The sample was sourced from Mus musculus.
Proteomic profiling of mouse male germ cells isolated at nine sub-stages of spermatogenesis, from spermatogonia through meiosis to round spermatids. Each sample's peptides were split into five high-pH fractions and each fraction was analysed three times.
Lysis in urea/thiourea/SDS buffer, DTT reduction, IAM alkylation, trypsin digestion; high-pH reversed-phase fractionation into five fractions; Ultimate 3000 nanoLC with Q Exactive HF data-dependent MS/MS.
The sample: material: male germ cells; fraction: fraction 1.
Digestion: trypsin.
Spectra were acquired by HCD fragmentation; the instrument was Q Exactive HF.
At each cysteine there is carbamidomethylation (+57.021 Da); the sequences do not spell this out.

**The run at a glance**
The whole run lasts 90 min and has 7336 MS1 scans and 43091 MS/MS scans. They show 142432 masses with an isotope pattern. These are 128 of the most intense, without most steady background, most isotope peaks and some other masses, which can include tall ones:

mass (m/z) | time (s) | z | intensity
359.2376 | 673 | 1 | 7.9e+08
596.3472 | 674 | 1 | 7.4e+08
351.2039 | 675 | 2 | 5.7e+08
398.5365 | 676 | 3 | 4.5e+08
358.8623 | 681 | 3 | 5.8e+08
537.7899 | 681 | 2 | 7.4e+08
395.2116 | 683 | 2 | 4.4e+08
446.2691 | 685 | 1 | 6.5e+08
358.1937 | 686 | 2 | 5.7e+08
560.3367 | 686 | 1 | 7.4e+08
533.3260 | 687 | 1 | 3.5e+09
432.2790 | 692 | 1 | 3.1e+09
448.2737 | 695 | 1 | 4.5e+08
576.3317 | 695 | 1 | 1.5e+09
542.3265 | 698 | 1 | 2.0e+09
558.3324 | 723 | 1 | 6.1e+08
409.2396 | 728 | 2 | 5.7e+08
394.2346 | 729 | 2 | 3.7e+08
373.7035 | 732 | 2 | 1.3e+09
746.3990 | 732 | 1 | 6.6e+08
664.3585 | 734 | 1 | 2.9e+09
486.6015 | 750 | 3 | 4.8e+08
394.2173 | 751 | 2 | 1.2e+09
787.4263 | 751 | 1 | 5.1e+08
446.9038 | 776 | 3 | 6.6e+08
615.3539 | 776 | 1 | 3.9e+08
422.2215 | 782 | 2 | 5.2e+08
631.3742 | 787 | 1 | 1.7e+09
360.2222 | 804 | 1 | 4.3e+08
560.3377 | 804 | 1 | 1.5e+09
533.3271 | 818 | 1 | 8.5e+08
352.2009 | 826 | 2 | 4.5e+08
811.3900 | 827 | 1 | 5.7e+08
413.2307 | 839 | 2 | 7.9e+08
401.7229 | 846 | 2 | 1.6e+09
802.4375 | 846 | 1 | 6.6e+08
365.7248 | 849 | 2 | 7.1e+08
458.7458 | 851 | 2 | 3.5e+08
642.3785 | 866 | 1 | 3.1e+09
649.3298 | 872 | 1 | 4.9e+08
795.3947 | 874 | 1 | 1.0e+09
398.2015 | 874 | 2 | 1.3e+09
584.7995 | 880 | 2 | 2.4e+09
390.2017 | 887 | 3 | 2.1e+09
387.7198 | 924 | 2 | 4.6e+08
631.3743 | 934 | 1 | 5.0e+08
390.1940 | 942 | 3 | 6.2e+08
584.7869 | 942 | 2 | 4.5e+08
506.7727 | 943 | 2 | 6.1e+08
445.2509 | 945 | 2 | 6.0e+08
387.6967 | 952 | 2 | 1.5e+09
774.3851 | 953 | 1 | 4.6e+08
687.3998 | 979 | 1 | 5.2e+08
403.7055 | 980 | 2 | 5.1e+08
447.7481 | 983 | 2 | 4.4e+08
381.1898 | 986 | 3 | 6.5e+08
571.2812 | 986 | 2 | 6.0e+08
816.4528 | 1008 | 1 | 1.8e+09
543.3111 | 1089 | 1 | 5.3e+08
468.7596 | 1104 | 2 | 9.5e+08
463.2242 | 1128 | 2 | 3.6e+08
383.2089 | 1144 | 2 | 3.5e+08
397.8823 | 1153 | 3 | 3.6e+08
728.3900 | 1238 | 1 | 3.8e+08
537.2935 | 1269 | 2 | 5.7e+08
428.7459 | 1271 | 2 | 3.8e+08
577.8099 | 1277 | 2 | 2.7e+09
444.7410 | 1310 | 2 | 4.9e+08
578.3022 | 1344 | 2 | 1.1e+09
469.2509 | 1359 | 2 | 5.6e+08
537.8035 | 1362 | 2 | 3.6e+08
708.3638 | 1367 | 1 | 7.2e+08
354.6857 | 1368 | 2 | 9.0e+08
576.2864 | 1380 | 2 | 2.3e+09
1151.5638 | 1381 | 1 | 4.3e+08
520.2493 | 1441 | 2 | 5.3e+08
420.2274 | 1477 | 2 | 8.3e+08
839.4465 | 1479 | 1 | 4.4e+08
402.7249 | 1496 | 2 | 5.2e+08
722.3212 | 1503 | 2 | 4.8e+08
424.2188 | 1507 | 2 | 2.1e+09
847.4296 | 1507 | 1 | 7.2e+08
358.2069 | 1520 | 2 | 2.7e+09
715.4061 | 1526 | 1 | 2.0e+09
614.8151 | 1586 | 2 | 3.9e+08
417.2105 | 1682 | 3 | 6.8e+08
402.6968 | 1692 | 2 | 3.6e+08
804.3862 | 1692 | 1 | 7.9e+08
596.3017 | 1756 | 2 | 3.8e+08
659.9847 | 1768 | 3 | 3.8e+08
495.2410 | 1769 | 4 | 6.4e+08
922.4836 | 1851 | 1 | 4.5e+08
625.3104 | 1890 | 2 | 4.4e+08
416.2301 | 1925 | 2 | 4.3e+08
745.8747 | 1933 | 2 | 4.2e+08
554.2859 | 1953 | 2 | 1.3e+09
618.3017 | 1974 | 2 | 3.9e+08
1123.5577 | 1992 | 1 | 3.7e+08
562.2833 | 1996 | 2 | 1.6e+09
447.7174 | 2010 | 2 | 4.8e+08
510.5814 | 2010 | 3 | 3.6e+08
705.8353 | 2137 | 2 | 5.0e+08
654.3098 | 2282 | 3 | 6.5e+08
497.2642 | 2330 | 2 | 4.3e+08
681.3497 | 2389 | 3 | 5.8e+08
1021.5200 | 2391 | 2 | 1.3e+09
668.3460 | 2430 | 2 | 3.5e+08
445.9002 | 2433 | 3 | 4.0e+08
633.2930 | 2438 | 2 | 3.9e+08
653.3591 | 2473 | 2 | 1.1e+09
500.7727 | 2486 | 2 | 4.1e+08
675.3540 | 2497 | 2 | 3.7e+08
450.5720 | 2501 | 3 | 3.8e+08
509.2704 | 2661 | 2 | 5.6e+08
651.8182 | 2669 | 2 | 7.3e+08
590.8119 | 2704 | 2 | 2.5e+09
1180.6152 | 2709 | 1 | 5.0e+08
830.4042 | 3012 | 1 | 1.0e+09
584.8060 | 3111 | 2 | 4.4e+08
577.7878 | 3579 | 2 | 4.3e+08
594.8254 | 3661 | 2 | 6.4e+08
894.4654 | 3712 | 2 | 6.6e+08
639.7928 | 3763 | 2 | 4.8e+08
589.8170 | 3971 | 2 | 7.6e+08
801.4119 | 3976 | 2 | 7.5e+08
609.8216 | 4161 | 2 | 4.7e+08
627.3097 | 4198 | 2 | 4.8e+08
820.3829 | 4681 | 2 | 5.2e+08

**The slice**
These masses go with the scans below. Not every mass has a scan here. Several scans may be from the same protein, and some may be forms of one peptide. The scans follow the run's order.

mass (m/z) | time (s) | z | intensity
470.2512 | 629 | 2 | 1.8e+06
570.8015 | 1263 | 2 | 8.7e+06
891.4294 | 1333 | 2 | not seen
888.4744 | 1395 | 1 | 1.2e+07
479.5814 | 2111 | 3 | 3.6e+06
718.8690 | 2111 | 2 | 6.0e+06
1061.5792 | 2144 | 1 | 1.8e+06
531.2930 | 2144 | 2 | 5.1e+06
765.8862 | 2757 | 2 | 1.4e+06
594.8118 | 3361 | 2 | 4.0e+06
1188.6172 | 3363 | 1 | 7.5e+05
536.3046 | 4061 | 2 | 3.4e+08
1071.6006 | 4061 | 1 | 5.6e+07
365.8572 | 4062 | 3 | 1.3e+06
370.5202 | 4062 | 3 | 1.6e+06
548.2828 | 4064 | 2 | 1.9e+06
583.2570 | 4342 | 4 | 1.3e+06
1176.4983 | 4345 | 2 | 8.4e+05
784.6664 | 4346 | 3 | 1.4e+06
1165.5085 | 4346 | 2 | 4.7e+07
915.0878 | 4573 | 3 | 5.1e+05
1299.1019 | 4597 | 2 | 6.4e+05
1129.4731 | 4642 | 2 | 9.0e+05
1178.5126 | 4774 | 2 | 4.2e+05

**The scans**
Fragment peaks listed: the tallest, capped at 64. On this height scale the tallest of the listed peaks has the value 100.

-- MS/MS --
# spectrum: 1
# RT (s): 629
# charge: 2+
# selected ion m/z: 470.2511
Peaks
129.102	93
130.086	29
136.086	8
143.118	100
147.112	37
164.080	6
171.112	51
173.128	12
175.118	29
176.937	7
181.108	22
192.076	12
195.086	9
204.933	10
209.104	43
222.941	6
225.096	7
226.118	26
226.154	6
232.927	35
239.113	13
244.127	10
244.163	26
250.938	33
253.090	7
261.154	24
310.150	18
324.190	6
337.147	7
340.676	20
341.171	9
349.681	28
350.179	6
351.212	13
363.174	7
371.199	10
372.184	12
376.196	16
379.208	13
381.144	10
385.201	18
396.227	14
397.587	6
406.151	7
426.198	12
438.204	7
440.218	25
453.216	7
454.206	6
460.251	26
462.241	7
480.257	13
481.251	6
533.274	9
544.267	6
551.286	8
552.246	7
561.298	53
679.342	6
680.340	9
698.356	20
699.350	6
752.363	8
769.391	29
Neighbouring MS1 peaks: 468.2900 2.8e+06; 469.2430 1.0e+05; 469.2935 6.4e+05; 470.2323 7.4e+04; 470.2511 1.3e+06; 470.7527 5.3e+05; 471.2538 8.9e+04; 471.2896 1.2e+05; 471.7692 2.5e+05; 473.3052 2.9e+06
Assigned peaks:
  147.11 y1
  261.15 y2
  460.25 y4
  561.30 y5
  698.36 y6
  349.68 y6^2
  769.39 y7
  385.20 y7^2
  171.11 b2
  379.21 b4
  480.26 b5
  551.29 b6
  679.34 b7
  129.10 y1-H2O
  130.09 y1-NH3
  244.13 y2-NH3
  372.18 y3-NH3
  544.27 y5-NH3
  680.34 y6-H2O
  340.68 y6-H2O^2
  341.17 y6-NH3^2
  752.36 y7-NH3
  376.20 y7-H2O^2
  462.24 b5-H2O
  533.27 b6-H2O
  143.12 a2
  351.21 a4
  181.11 int. AH-CO
  209.10 int. AH
  239.11 int. HT
  310.15 int. AHT
Ranking:
* AVAHTAQNK (confidence 99%)

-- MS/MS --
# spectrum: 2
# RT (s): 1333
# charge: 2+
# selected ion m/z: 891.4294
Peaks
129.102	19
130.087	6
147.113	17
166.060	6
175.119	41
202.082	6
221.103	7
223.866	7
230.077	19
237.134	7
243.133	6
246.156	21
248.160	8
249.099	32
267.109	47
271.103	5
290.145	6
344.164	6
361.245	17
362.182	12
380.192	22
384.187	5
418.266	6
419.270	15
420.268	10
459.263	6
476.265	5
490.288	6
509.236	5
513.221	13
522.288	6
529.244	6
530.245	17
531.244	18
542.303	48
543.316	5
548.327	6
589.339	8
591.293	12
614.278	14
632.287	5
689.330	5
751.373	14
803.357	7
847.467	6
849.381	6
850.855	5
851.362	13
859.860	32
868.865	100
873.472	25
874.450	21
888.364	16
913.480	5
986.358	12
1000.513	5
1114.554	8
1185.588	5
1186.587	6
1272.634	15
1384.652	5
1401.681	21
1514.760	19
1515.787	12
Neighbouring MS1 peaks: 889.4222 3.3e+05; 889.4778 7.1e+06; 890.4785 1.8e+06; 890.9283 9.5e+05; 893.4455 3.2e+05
Assigned peaks:
  175.12 y1
  542.30 y5
  913.48 y9
  1000.51 y10
  1114.55 y11
  1185.59 y12
  1272.63 y13
  1401.68 y14
  1514.76 y15
  267.11 b2
  380.19 b3
  509.24 b4
  1384.65 y14-NH3
  249.10 b2-H2O
  362.18 b3-H2O
  851.36 b8-NH3
  1186.59 y12 M+1
Ranking:
* EHLESANSNSGIPAAQR selected as M+1 (confidence 99%)

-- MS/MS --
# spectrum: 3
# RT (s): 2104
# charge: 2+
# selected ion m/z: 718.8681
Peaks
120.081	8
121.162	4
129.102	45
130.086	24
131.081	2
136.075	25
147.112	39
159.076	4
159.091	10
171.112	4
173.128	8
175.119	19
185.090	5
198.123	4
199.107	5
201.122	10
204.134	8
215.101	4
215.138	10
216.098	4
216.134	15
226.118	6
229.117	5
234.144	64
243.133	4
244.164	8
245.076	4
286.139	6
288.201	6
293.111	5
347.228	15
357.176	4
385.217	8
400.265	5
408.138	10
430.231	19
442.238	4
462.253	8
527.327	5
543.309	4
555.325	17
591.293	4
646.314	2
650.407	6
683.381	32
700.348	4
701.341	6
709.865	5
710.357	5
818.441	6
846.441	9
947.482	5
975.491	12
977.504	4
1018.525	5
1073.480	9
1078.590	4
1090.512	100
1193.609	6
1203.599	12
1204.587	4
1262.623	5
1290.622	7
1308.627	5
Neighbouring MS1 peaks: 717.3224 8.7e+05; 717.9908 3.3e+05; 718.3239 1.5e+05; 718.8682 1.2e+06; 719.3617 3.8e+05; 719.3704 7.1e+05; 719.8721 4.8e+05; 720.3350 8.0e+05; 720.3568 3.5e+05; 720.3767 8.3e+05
Assigned peaks:
  147.11 y1
  234.14 y2
  347.23 y3
  462.25 y4
  591.29 y5
  385.22 b3
  442.24 b4
  555.33 b5
  683.38 b6
  846.44 b7
  975.49 b8
  1090.51 b9
  1203.60 b10
  1290.62 b11
  129.10 y1-H2O
  130.09 y1-NH3
  216.13 y2-H2O
  1262.62 y11-H2O
  1073.48 b9-NH3
  527.33 a5
  709.87 parent-H2O^2
  710.36 parent-NH3^2
  171.11 int. GI
  173.13 int. IS-CO
  201.12 int. IS
  229.12 int. VE
  245.08 int. ED
  286.14 int. VEG
  293.11 int. YE
  408.14 int. YED
  136.08 immonium Y
Ranking:
* RVEGIQYEDISK (confidence 99%)

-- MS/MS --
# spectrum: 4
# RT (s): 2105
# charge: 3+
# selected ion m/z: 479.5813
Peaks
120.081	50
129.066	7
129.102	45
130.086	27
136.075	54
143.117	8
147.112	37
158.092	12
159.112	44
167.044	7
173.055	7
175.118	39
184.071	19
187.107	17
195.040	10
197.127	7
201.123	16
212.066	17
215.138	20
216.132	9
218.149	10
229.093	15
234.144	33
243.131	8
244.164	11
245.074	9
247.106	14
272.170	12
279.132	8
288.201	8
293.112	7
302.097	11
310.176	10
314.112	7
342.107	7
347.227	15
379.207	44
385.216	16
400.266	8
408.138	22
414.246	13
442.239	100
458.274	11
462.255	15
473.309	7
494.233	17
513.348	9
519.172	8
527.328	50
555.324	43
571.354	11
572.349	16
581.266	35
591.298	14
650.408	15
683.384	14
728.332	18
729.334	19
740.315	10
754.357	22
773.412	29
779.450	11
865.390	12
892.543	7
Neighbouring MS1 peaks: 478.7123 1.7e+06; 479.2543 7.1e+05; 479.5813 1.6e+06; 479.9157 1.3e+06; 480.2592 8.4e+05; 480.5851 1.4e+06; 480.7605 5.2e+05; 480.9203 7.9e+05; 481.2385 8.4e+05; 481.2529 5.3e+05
The same neutral mass as scan 3, in a different charge state and at about the same time. Recurring here: scan 3's b4, b5, b6, y1, y2, y3, y4 and y5.
Assigned peaks:
  147.11 y1
  234.14 y2
  347.23 y3
  462.26 y4
  591.30 y5
  754.36 y6
  385.22 b3
  442.24 b4
  555.32 b5
  683.38 b6
  129.10 y1-H2O
  130.09 y1-NH3
  216.13 y2-H2O
  865.39 y7-NH3
  120.08 b2-NH3^2
  414.25 a4
  527.33 a5
  408.14 int. YED
  136.08 immonium Y
Ranking:
* RVEGIQYEDISK (confidence 99%)
Probable second peptide in the scan: NNFSDGFR/2 at m/z 478.71, with y1 175.12, b2 229.09, y3 379.21, y4 494.23, y5 581.27, y6 728.33

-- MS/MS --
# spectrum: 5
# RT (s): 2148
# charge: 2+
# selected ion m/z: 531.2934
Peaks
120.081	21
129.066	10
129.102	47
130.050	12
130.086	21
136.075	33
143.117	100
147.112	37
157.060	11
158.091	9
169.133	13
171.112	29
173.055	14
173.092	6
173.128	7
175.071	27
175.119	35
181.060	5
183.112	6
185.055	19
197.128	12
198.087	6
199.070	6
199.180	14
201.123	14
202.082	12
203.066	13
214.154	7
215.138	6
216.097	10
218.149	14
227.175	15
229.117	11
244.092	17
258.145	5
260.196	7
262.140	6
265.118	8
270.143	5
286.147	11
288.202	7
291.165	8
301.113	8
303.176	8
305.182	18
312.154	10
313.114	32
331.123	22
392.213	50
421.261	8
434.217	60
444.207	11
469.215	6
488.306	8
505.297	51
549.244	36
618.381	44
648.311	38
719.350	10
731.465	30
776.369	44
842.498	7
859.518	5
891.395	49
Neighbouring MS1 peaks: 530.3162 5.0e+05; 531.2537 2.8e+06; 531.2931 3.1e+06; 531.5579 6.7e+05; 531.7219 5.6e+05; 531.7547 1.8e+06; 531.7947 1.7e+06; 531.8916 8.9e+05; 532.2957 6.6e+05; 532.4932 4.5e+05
Assigned peaks:
  147.11 y1
  218.15 y2
  305.18 y3
  392.21 y4
  505.30 y5
  618.38 y6
  731.47 y7
  859.52 y8
  203.07 b2
  331.12 b3
  444.21 b4
  129.10 y1-H2O
  130.09 y1-NH3
  201.12 y2-NH3
  842.50 y8-NH3
  421.26 y8-H2O^2
  185.06 b2-H2O
  313.11 b3-H2O
  175.07 a2
Ranking:
* DSQLIISSAK (confidence 99%)
Probable second peptide in the scan: GLDGAVDMGAR/2 at m/z 531.25, with b2 171.11, y1 175.12, y3 303.18, y4 434.22, y5 549.24, y6 648.31, y7 719.35, y8 776.37, y9 891.40

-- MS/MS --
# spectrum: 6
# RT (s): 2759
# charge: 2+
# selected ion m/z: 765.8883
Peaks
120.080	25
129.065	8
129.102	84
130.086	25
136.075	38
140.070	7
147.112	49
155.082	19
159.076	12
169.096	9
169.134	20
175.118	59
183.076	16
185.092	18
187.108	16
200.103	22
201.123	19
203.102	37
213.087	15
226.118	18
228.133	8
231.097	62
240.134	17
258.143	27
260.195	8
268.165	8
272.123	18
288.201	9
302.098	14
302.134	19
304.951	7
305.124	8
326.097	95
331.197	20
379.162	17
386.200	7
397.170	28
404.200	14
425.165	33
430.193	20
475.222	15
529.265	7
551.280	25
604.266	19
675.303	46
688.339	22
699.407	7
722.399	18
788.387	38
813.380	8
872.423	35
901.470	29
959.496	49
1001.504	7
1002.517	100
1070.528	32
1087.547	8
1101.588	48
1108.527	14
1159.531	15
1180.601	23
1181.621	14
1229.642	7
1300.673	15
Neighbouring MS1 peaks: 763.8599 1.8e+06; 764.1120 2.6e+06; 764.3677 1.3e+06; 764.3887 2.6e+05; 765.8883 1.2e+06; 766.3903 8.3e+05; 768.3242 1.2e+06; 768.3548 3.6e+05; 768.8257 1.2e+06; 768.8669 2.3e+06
Assigned peaks:
  175.12 y1
  475.22 y4
  604.27 y5
  675.30 y6
  788.39 y7
  901.47 y8
  1002.52 y9
  1101.59 y10
  1229.64 y11
  1300.67 y12
  231.10 b2
  302.13 b3
  430.19 b4
  529.27 b5
  213.09 b2-H2O
  203.10 a2
Ranking:
* TEAQVTLLAEQGDR (confidence 99%)

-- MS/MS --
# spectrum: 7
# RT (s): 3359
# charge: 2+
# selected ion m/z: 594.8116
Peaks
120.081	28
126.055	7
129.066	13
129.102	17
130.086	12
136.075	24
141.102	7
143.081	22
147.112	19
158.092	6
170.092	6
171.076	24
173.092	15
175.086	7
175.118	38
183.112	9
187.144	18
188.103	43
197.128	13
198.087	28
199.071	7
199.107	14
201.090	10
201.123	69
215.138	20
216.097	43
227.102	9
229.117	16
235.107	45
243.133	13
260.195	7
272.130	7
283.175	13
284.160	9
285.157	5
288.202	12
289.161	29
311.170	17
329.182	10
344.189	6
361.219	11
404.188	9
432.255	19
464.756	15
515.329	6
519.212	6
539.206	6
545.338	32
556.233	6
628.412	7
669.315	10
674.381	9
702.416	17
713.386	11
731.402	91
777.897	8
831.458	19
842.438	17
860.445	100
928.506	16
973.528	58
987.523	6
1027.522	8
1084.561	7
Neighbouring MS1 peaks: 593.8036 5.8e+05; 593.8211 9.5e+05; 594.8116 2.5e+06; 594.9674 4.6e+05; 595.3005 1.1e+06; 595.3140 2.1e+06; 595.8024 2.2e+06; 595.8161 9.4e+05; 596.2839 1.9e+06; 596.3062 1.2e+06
Assigned peaks:
  175.12 y1
  361.22 y3
  432.26 y4
  545.34 y5
  674.38 y6
  731.40 y7
  860.45 y8
  973.53 y9
  216.10 b2
  329.18 b3
  158.09 y1-NH3
  344.19 y3-NH3
  713.39 y7-H2O
  842.44 y8-H2O
  198.09 b2-H2O
  199.07 b2-NH3
  311.17 b3-H2O
  188.10 a2
  187.14 int. TL-CO
  197.13 int. TL-H2O
  215.14 int. TL
  243.13 int. LE
Ranking:
* NTLEGELASVR (confidence 99%)

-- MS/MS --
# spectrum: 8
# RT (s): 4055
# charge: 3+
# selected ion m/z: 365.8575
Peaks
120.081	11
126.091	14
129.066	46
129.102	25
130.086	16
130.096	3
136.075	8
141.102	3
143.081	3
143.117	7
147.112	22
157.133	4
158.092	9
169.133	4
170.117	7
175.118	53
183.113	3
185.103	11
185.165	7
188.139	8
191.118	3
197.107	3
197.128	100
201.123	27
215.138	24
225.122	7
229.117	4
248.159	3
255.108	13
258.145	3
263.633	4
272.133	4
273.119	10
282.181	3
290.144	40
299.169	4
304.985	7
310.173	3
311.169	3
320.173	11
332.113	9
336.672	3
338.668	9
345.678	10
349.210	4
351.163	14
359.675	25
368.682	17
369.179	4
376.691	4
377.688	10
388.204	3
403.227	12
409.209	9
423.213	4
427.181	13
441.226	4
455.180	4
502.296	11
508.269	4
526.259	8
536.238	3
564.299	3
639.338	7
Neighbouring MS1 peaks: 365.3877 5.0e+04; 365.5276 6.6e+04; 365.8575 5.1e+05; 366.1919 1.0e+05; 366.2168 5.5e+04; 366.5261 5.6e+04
Assigned peaks:
  175.12 y1
  427.18 y3
  526.26 y4
  263.63 y4^2
  639.34 y5
  320.17 y5^2
  377.69 y6^2
  158.09 y1-NH3
  311.17 y5-H2O^2
  368.68 y6-H2O^2
  369.18 y6-NH3^2
  225.12 b2-H2O
  215.14 a2
Ranking:
* EIVDLVLDR, carrying an aluminium ion in place of three protons (+23.958 Da) at an undetermined site (confidence 90%)

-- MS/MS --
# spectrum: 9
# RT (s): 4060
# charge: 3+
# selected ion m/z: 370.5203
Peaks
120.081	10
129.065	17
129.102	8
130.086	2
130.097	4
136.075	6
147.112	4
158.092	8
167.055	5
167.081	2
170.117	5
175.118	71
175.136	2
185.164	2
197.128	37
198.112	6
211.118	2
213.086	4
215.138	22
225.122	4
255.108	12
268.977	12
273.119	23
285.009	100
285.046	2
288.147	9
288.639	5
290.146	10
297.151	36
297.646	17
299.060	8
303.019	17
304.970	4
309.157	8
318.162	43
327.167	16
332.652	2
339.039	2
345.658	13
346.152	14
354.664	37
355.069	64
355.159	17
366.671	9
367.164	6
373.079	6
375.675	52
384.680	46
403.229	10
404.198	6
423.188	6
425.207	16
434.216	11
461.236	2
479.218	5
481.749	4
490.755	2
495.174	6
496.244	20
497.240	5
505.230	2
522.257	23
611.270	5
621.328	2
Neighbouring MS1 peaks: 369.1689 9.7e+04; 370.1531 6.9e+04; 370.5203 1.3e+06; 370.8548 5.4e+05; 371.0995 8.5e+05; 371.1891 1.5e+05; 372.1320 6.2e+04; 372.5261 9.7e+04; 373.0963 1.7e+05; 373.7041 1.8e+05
Assigned peaks:
  175.12 y1
  290.15 y2
  403.23 y3
  384.68 y6^2
  434.22 y7^2
  490.76 y8^2
  495.17 b4
  158.09 y1-NH3
  273.12 y2-NH3
  375.68 y6-H2O^2
  425.21 y7-H2O^2
  481.75 y8-H2O^2
  225.12 b2-H2O
  215.14 a2
  479.22 int. IVD[+37.9469]L
Ranking:
* EIVDLVLDR plus a calcium ion in place of two protons (+37.947 Da), site not determined (confidence 90%)

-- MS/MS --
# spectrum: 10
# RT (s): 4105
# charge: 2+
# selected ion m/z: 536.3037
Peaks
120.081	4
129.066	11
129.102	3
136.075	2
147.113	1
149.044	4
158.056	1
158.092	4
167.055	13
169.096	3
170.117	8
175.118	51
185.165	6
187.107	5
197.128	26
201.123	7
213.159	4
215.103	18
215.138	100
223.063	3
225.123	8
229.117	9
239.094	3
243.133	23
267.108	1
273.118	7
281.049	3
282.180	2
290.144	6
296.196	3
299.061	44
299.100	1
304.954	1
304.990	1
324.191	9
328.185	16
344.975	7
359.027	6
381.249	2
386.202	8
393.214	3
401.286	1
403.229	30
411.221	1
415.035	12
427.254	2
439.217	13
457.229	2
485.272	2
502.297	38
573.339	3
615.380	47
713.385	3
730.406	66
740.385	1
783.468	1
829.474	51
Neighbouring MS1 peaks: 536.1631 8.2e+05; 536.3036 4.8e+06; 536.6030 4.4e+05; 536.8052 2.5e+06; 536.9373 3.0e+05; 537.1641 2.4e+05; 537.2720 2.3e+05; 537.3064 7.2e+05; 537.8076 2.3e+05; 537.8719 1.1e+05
Relative to scan 8, this peptide measures about 23.96 Da lighter. The peaks in common include that scan's y1. Moved by the same mass: that scan's y3 to 403.23, y4 to 502.30, y5 to 615.38.
Assigned peaks:
  175.12 y1
  290.14 y2
  403.23 y3
  502.30 y4
  615.38 y5
  730.41 y6
  829.47 y7
  243.13 b2
  457.23 b4
  158.09 y1-NH3
  273.12 y2-NH3
  386.20 y3-NH3
  485.27 y4-NH3
  713.39 y6-NH3
  225.12 b2-H2O
  324.19 b3-H2O
  439.22 b4-H2O
  215.14 a2
  185.17 int. IV-CO
  187.11 int. VD-CO
  201.12 int. DL-CO
  213.16 int. IV
  215.10 int. VD
  229.12 int. DL
  328.19 int. IVD
  427.25 int. VDLV
Ranking:
* EIVDLVLDR (confidence 99%)

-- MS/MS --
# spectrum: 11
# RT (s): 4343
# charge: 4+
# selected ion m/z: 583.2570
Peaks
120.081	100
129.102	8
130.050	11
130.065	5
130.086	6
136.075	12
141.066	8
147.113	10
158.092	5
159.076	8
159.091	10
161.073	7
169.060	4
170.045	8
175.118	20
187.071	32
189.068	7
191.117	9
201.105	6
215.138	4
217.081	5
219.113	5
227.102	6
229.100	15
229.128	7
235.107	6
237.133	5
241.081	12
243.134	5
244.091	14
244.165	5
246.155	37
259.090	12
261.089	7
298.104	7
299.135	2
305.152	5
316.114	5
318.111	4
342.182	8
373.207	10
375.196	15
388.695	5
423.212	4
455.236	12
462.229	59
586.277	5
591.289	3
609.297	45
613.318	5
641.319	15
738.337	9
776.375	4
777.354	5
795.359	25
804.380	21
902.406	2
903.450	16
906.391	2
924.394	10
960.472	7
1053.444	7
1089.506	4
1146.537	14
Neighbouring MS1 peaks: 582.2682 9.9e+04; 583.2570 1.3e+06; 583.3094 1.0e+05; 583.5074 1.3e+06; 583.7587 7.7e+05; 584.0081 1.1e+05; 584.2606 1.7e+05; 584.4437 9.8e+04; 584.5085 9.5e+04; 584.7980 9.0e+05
Assigned peaks:
  175.12 y1
  246.16 y2
  375.20 y3
  462.23 y4
  609.30 y5
  305.15 y5^2
  738.34 y6
  795.36 y7
  924.39 y8
  1053.44 y9
  219.11 b2
  455.24 b4
  641.32 b5
  804.38 b6
  903.45 b7
  960.47 b8
  1089.51 b9
  1146.54 b10
  158.09 y1-NH3
  229.13 y2-NH3
  591.29 y5-H2O
  777.35 y7-H2O
  906.39 y8-H2O
  201.11 b2-H2O
  191.12 a2
  613.32 a5
  159.08 int. GE-CO
  161.07 int. GM-CO
  169.06 int. GE-H2O
  187.07 int. GE
  189.07 int. GM
  217.08 int. SE
  235.11 int. FS
  237.13 int. VH
  241.08 int. EE-H2O
  244.09 int. GEG
  259.09 int. EE
  261.09 int. ME
  298.10 int. EEG-H2O
  316.11 int. EEG
  318.11 int. EGM
  423.21 int. VHW
  586.28 int. VHWY
  120.08 immonium F
  136.08 immonium Y
  159.09 immonium W
Ranking:
* AFVHWYVGEGMEEGEFSEAR (confidence 99%)

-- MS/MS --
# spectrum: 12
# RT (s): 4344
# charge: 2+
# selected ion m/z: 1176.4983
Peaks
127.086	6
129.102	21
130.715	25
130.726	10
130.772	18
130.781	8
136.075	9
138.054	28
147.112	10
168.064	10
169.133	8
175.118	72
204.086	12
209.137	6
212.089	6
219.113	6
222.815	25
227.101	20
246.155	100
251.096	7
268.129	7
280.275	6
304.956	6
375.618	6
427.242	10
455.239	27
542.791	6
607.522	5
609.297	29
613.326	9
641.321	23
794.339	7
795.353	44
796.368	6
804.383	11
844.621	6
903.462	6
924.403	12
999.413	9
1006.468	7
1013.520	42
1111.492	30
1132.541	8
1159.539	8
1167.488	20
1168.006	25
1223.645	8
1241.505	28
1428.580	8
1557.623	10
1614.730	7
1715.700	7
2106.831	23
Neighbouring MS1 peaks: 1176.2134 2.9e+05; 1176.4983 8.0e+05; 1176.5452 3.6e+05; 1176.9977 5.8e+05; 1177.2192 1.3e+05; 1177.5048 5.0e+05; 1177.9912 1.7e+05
Against scan 11, the neutral mass is about 21.98 Da heavier. Recurring here: that scan's b4, b5, b6, y1, y2, y5, y7 and y8. Shifted by that mass: that scan's b9 to 1111.49.
Assigned peaks:
  175.12 y1
  246.16 y2
  609.30 y5
  795.35 y7
  924.40 y8
  1241.51 y11
  219.11 b2
  455.24 b4
  641.32 b5
  804.38 b6
  1111.49 b9
  1428.58 b12
  1557.62 b13
  2106.83 b18
  427.24 a4
  613.33 a5
  1167.49 parent-H2O^2
  136.08 immonium Y
Ranking:
* AFVHWYVGEGMEEGEFSEAR with a sodium ion in place of a proton (+21.982 Da); the site is not settled (confidence 90%)

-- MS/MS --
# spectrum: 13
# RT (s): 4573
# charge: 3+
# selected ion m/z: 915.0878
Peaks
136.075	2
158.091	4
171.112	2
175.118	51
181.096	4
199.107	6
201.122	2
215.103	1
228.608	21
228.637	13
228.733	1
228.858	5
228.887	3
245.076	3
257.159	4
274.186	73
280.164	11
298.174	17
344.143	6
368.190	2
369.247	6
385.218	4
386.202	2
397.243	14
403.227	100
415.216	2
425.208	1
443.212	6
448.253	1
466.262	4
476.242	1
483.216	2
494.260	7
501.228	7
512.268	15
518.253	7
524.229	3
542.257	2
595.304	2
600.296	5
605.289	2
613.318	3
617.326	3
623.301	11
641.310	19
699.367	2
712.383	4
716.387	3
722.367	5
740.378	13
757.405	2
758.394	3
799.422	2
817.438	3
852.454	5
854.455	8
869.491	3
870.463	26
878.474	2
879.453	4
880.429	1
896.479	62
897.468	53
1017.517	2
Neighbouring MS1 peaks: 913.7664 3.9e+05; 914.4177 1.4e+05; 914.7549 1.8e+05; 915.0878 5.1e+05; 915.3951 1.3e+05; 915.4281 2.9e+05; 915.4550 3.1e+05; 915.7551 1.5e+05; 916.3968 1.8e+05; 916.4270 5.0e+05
Assigned peaks: none made
Ranking: unidentified

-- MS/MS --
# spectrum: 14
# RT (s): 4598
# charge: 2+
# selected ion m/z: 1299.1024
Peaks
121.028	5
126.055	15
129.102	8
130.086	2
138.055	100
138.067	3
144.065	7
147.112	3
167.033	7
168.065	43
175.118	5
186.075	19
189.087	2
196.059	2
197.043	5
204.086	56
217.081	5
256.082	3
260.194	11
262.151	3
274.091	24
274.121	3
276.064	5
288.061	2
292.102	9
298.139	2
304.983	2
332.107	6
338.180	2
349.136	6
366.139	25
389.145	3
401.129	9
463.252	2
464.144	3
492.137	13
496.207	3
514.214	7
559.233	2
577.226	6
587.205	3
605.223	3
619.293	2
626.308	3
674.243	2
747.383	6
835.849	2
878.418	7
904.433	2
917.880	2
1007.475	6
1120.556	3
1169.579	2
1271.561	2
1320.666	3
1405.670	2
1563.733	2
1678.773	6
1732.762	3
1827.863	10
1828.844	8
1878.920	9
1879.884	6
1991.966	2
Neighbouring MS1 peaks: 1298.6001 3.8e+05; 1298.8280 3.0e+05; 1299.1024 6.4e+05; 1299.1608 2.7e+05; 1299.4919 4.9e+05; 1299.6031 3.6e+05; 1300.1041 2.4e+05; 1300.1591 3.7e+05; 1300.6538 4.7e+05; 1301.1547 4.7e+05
Assigned peaks:
  147.11 y1
  260.19 y2
  619.29 y5
  747.38 y6
  878.42 y7
  1007.48 y8
  1120.56 y9
  1320.67 y11
  1563.73 y13
  1678.77 y14
  1878.92 y16
  1991.97 y17
  217.08 b2
  332.11 b3
  492.14 b4
  605.22 b5
  129.10 y1-H2O
  130.09 y1-NH3
  587.21 b5-H2O
  189.09 a2
  464.14 a4
  577.23 a5
Ranking:
* SEDCILSLDNESLLEMKDEDLK selected as M+1 (confidence 99%)

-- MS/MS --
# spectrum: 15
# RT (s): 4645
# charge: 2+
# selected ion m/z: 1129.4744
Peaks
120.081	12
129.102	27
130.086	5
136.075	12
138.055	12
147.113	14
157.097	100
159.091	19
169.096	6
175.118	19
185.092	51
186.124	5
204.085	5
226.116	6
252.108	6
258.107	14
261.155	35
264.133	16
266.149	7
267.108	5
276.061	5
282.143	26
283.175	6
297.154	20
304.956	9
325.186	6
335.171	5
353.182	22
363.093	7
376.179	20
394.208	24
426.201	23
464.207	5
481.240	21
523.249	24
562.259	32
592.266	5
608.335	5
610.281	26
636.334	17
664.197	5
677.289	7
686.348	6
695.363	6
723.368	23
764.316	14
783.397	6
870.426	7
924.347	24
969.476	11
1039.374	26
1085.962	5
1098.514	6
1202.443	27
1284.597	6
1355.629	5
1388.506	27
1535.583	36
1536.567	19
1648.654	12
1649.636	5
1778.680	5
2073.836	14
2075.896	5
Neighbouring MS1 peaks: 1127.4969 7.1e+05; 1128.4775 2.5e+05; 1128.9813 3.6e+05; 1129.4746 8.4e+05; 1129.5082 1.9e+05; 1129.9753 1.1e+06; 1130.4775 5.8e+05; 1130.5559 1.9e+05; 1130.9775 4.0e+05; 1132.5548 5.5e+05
Assigned peaks:
  147.11 y1
  261.16 y2
  376.18 y3
  562.26 y4
  677.29 y5
  764.32 y6
  924.35 y7
  1039.37 y8
  1202.44 y9
  1388.51 y10
  1535.58 y11
  1648.65 y12
  2073.84 y16
  1085.96 y17^2
  185.09 b2
  282.14 b3
  353.18 b4
  481.24 b5
  610.28 b6
  723.37 b7
  870.43 b8
  129.10 y1-H2O
  130.09 y1-NH3
  264.13 b3-H2O
  335.17 b4-H2O
  464.21 b5-NH3
  592.27 b6-H2O
  157.10 a2
  325.19 a4
  169.10 int. PA
  258.11 int. QE
  266.15 int. PPA
  276.06 int. DC
  297.15 int. PAQ
  363.09 int. DCS
  394.21 int. PPAQ
  523.25 int. PPAQE
  636.33 int. PPAQEI
  686.35 int. PAQEIF
  120.08 immonium F
  136.08 immonium Y
  159.09 immonium W
Ranking:
* SPPAQEIFWYDCSDWDNK (confidence 99%)

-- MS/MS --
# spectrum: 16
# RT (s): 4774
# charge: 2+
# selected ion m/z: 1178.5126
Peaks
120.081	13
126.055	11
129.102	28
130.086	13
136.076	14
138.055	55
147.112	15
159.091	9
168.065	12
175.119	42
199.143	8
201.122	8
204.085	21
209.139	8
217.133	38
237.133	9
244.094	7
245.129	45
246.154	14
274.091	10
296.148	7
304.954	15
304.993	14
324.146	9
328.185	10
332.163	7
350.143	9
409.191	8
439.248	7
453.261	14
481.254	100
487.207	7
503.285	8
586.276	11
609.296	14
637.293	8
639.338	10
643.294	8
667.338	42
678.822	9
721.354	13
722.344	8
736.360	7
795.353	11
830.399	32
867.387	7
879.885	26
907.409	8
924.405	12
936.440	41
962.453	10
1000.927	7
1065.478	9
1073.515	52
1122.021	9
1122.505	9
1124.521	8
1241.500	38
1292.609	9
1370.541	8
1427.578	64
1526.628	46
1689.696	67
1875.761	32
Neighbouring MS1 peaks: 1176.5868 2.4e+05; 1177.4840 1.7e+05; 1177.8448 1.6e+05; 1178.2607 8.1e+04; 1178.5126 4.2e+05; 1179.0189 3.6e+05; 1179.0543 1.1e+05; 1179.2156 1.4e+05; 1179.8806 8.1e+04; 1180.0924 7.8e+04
Compared with scan 11, this peptide measures about 26.01 Da heavier. Recurring here: that scan's y1, y2, y5, y7 and y8. Moved by the same mass: scan 11's b2 to 245.13, b4 to 481.25, b5 to 667.34, b6 to 830.40.
Assigned peaks:
  175.12 y1
  246.15 y2
  609.30 y5
  795.35 y7
  924.41 y8
  1241.50 y11
  1370.54 y12
  1427.58 y13
  1526.63 y14
  1689.70 y15
  1875.76 y16
  245.13 b2
  481.25 b4
  667.34 b5
  830.40 b6
  643.29 b11-H2O^2
  217.13 a2
  453.26 a4
  639.34 a5
  209.14 int. VH-CO
  237.13 int. VH
  244.09 int. GEG
  296.15 int. HW-CO
  324.15 int. HW
  487.21 int. HWY
  586.28 int. VHWY
  120.08 immonium F
  136.08 immonium Y
  159.09 immonium W
Ranking:
* [+26.0157]-AFVHWYVGEGMEEGEFSEAR (confidence 85%)
* another sequence or form (confidence 15%)

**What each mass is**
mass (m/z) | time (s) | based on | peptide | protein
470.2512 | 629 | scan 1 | AVAHTAQNK | Kifc1
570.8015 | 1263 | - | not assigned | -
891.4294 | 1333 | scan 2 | EHLESANSNSGIPAAQR selected as M+1 | C2cd5
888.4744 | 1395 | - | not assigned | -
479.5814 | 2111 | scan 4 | RVEGIQYEDISK | Kin
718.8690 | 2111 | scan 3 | RVEGIQYEDISK | Kin
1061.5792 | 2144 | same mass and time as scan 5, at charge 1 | DSQLIISSAK | Wapl
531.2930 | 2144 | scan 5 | DSQLIISSAK | Wapl
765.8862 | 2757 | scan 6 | TEAQVTLLAEQGDR | Kifc1
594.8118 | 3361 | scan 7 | NTLEGELASVR | Kifc1
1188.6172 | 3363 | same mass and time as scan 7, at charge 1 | NTLEGELASVR | Kifc1
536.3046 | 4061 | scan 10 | EIVDLVLDR | Tuba3a
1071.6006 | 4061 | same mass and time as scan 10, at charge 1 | EIVDLVLDR | Tuba3a
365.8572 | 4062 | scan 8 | EIVDLVLDR plus an aluminium ion in place of three protons (+23.958 Da), site not determined | Tuba3a
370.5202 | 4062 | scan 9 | EIVDLVLDR and a calcium ion in place of two protons (+37.947 Da), position not fixed by the fragments | Tuba3a
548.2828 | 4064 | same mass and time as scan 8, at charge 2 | EIVDLVLDR with an aluminium ion in place of three protons (+23.958 Da); the site is not settled | Tuba3a
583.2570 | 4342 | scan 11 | AFVHWYVGEGMEEGEFSEAR | Tuba3a (or a close relative)
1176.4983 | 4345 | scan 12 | AFVHWYVGEGMEEGEFSEAR plus a sodium ion in place of a proton (+21.982 Da), site not determined | Tuba3a (or a close relative)
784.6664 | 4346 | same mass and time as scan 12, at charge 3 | AFVHWYVGEGMEEGEFSEAR and a sodium ion in place of a proton (+21.982 Da), position not fixed by the fragments | Tuba3a (or a close relative)
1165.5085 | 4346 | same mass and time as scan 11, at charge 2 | AFVHWYVGEGMEEGEFSEAR | Tuba3a (or a close relative)
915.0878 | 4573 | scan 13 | not assigned | -
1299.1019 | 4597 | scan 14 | SEDCILSLDNESLLEMKDEDLK selected as M+1 | Wapl
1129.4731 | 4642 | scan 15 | SPPAQEIFWYDCSDWDNK | Orc1
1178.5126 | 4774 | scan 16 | [+26.0157]-AFVHWYVGEGMEEGEFSEAR | Tuba3a (or a close relative)

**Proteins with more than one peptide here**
- Scans 1, 6 and 7: 3 peptides of Kinesin-like protein KIFC1 (Kifc1, Q9QWT9). These scans cover residues 187-197, 277-290 and 526-534 of its 674 residues.
- Scans 5 and 14: 2 peptides of Wings apart-like protein homolog (Wapl, Q65Z40). These scans cover residues 253-274 and 887-896 of its 1200 residues.
- Scans 8, 9, 10, 11, 12 and 16: 2 peptides of Tubulin alpha-3 chain (Tuba3a, P05214). These scans cover residues 113-121 and 403-422 of its 450 residues. 1 of the peptides could also come from a close relative.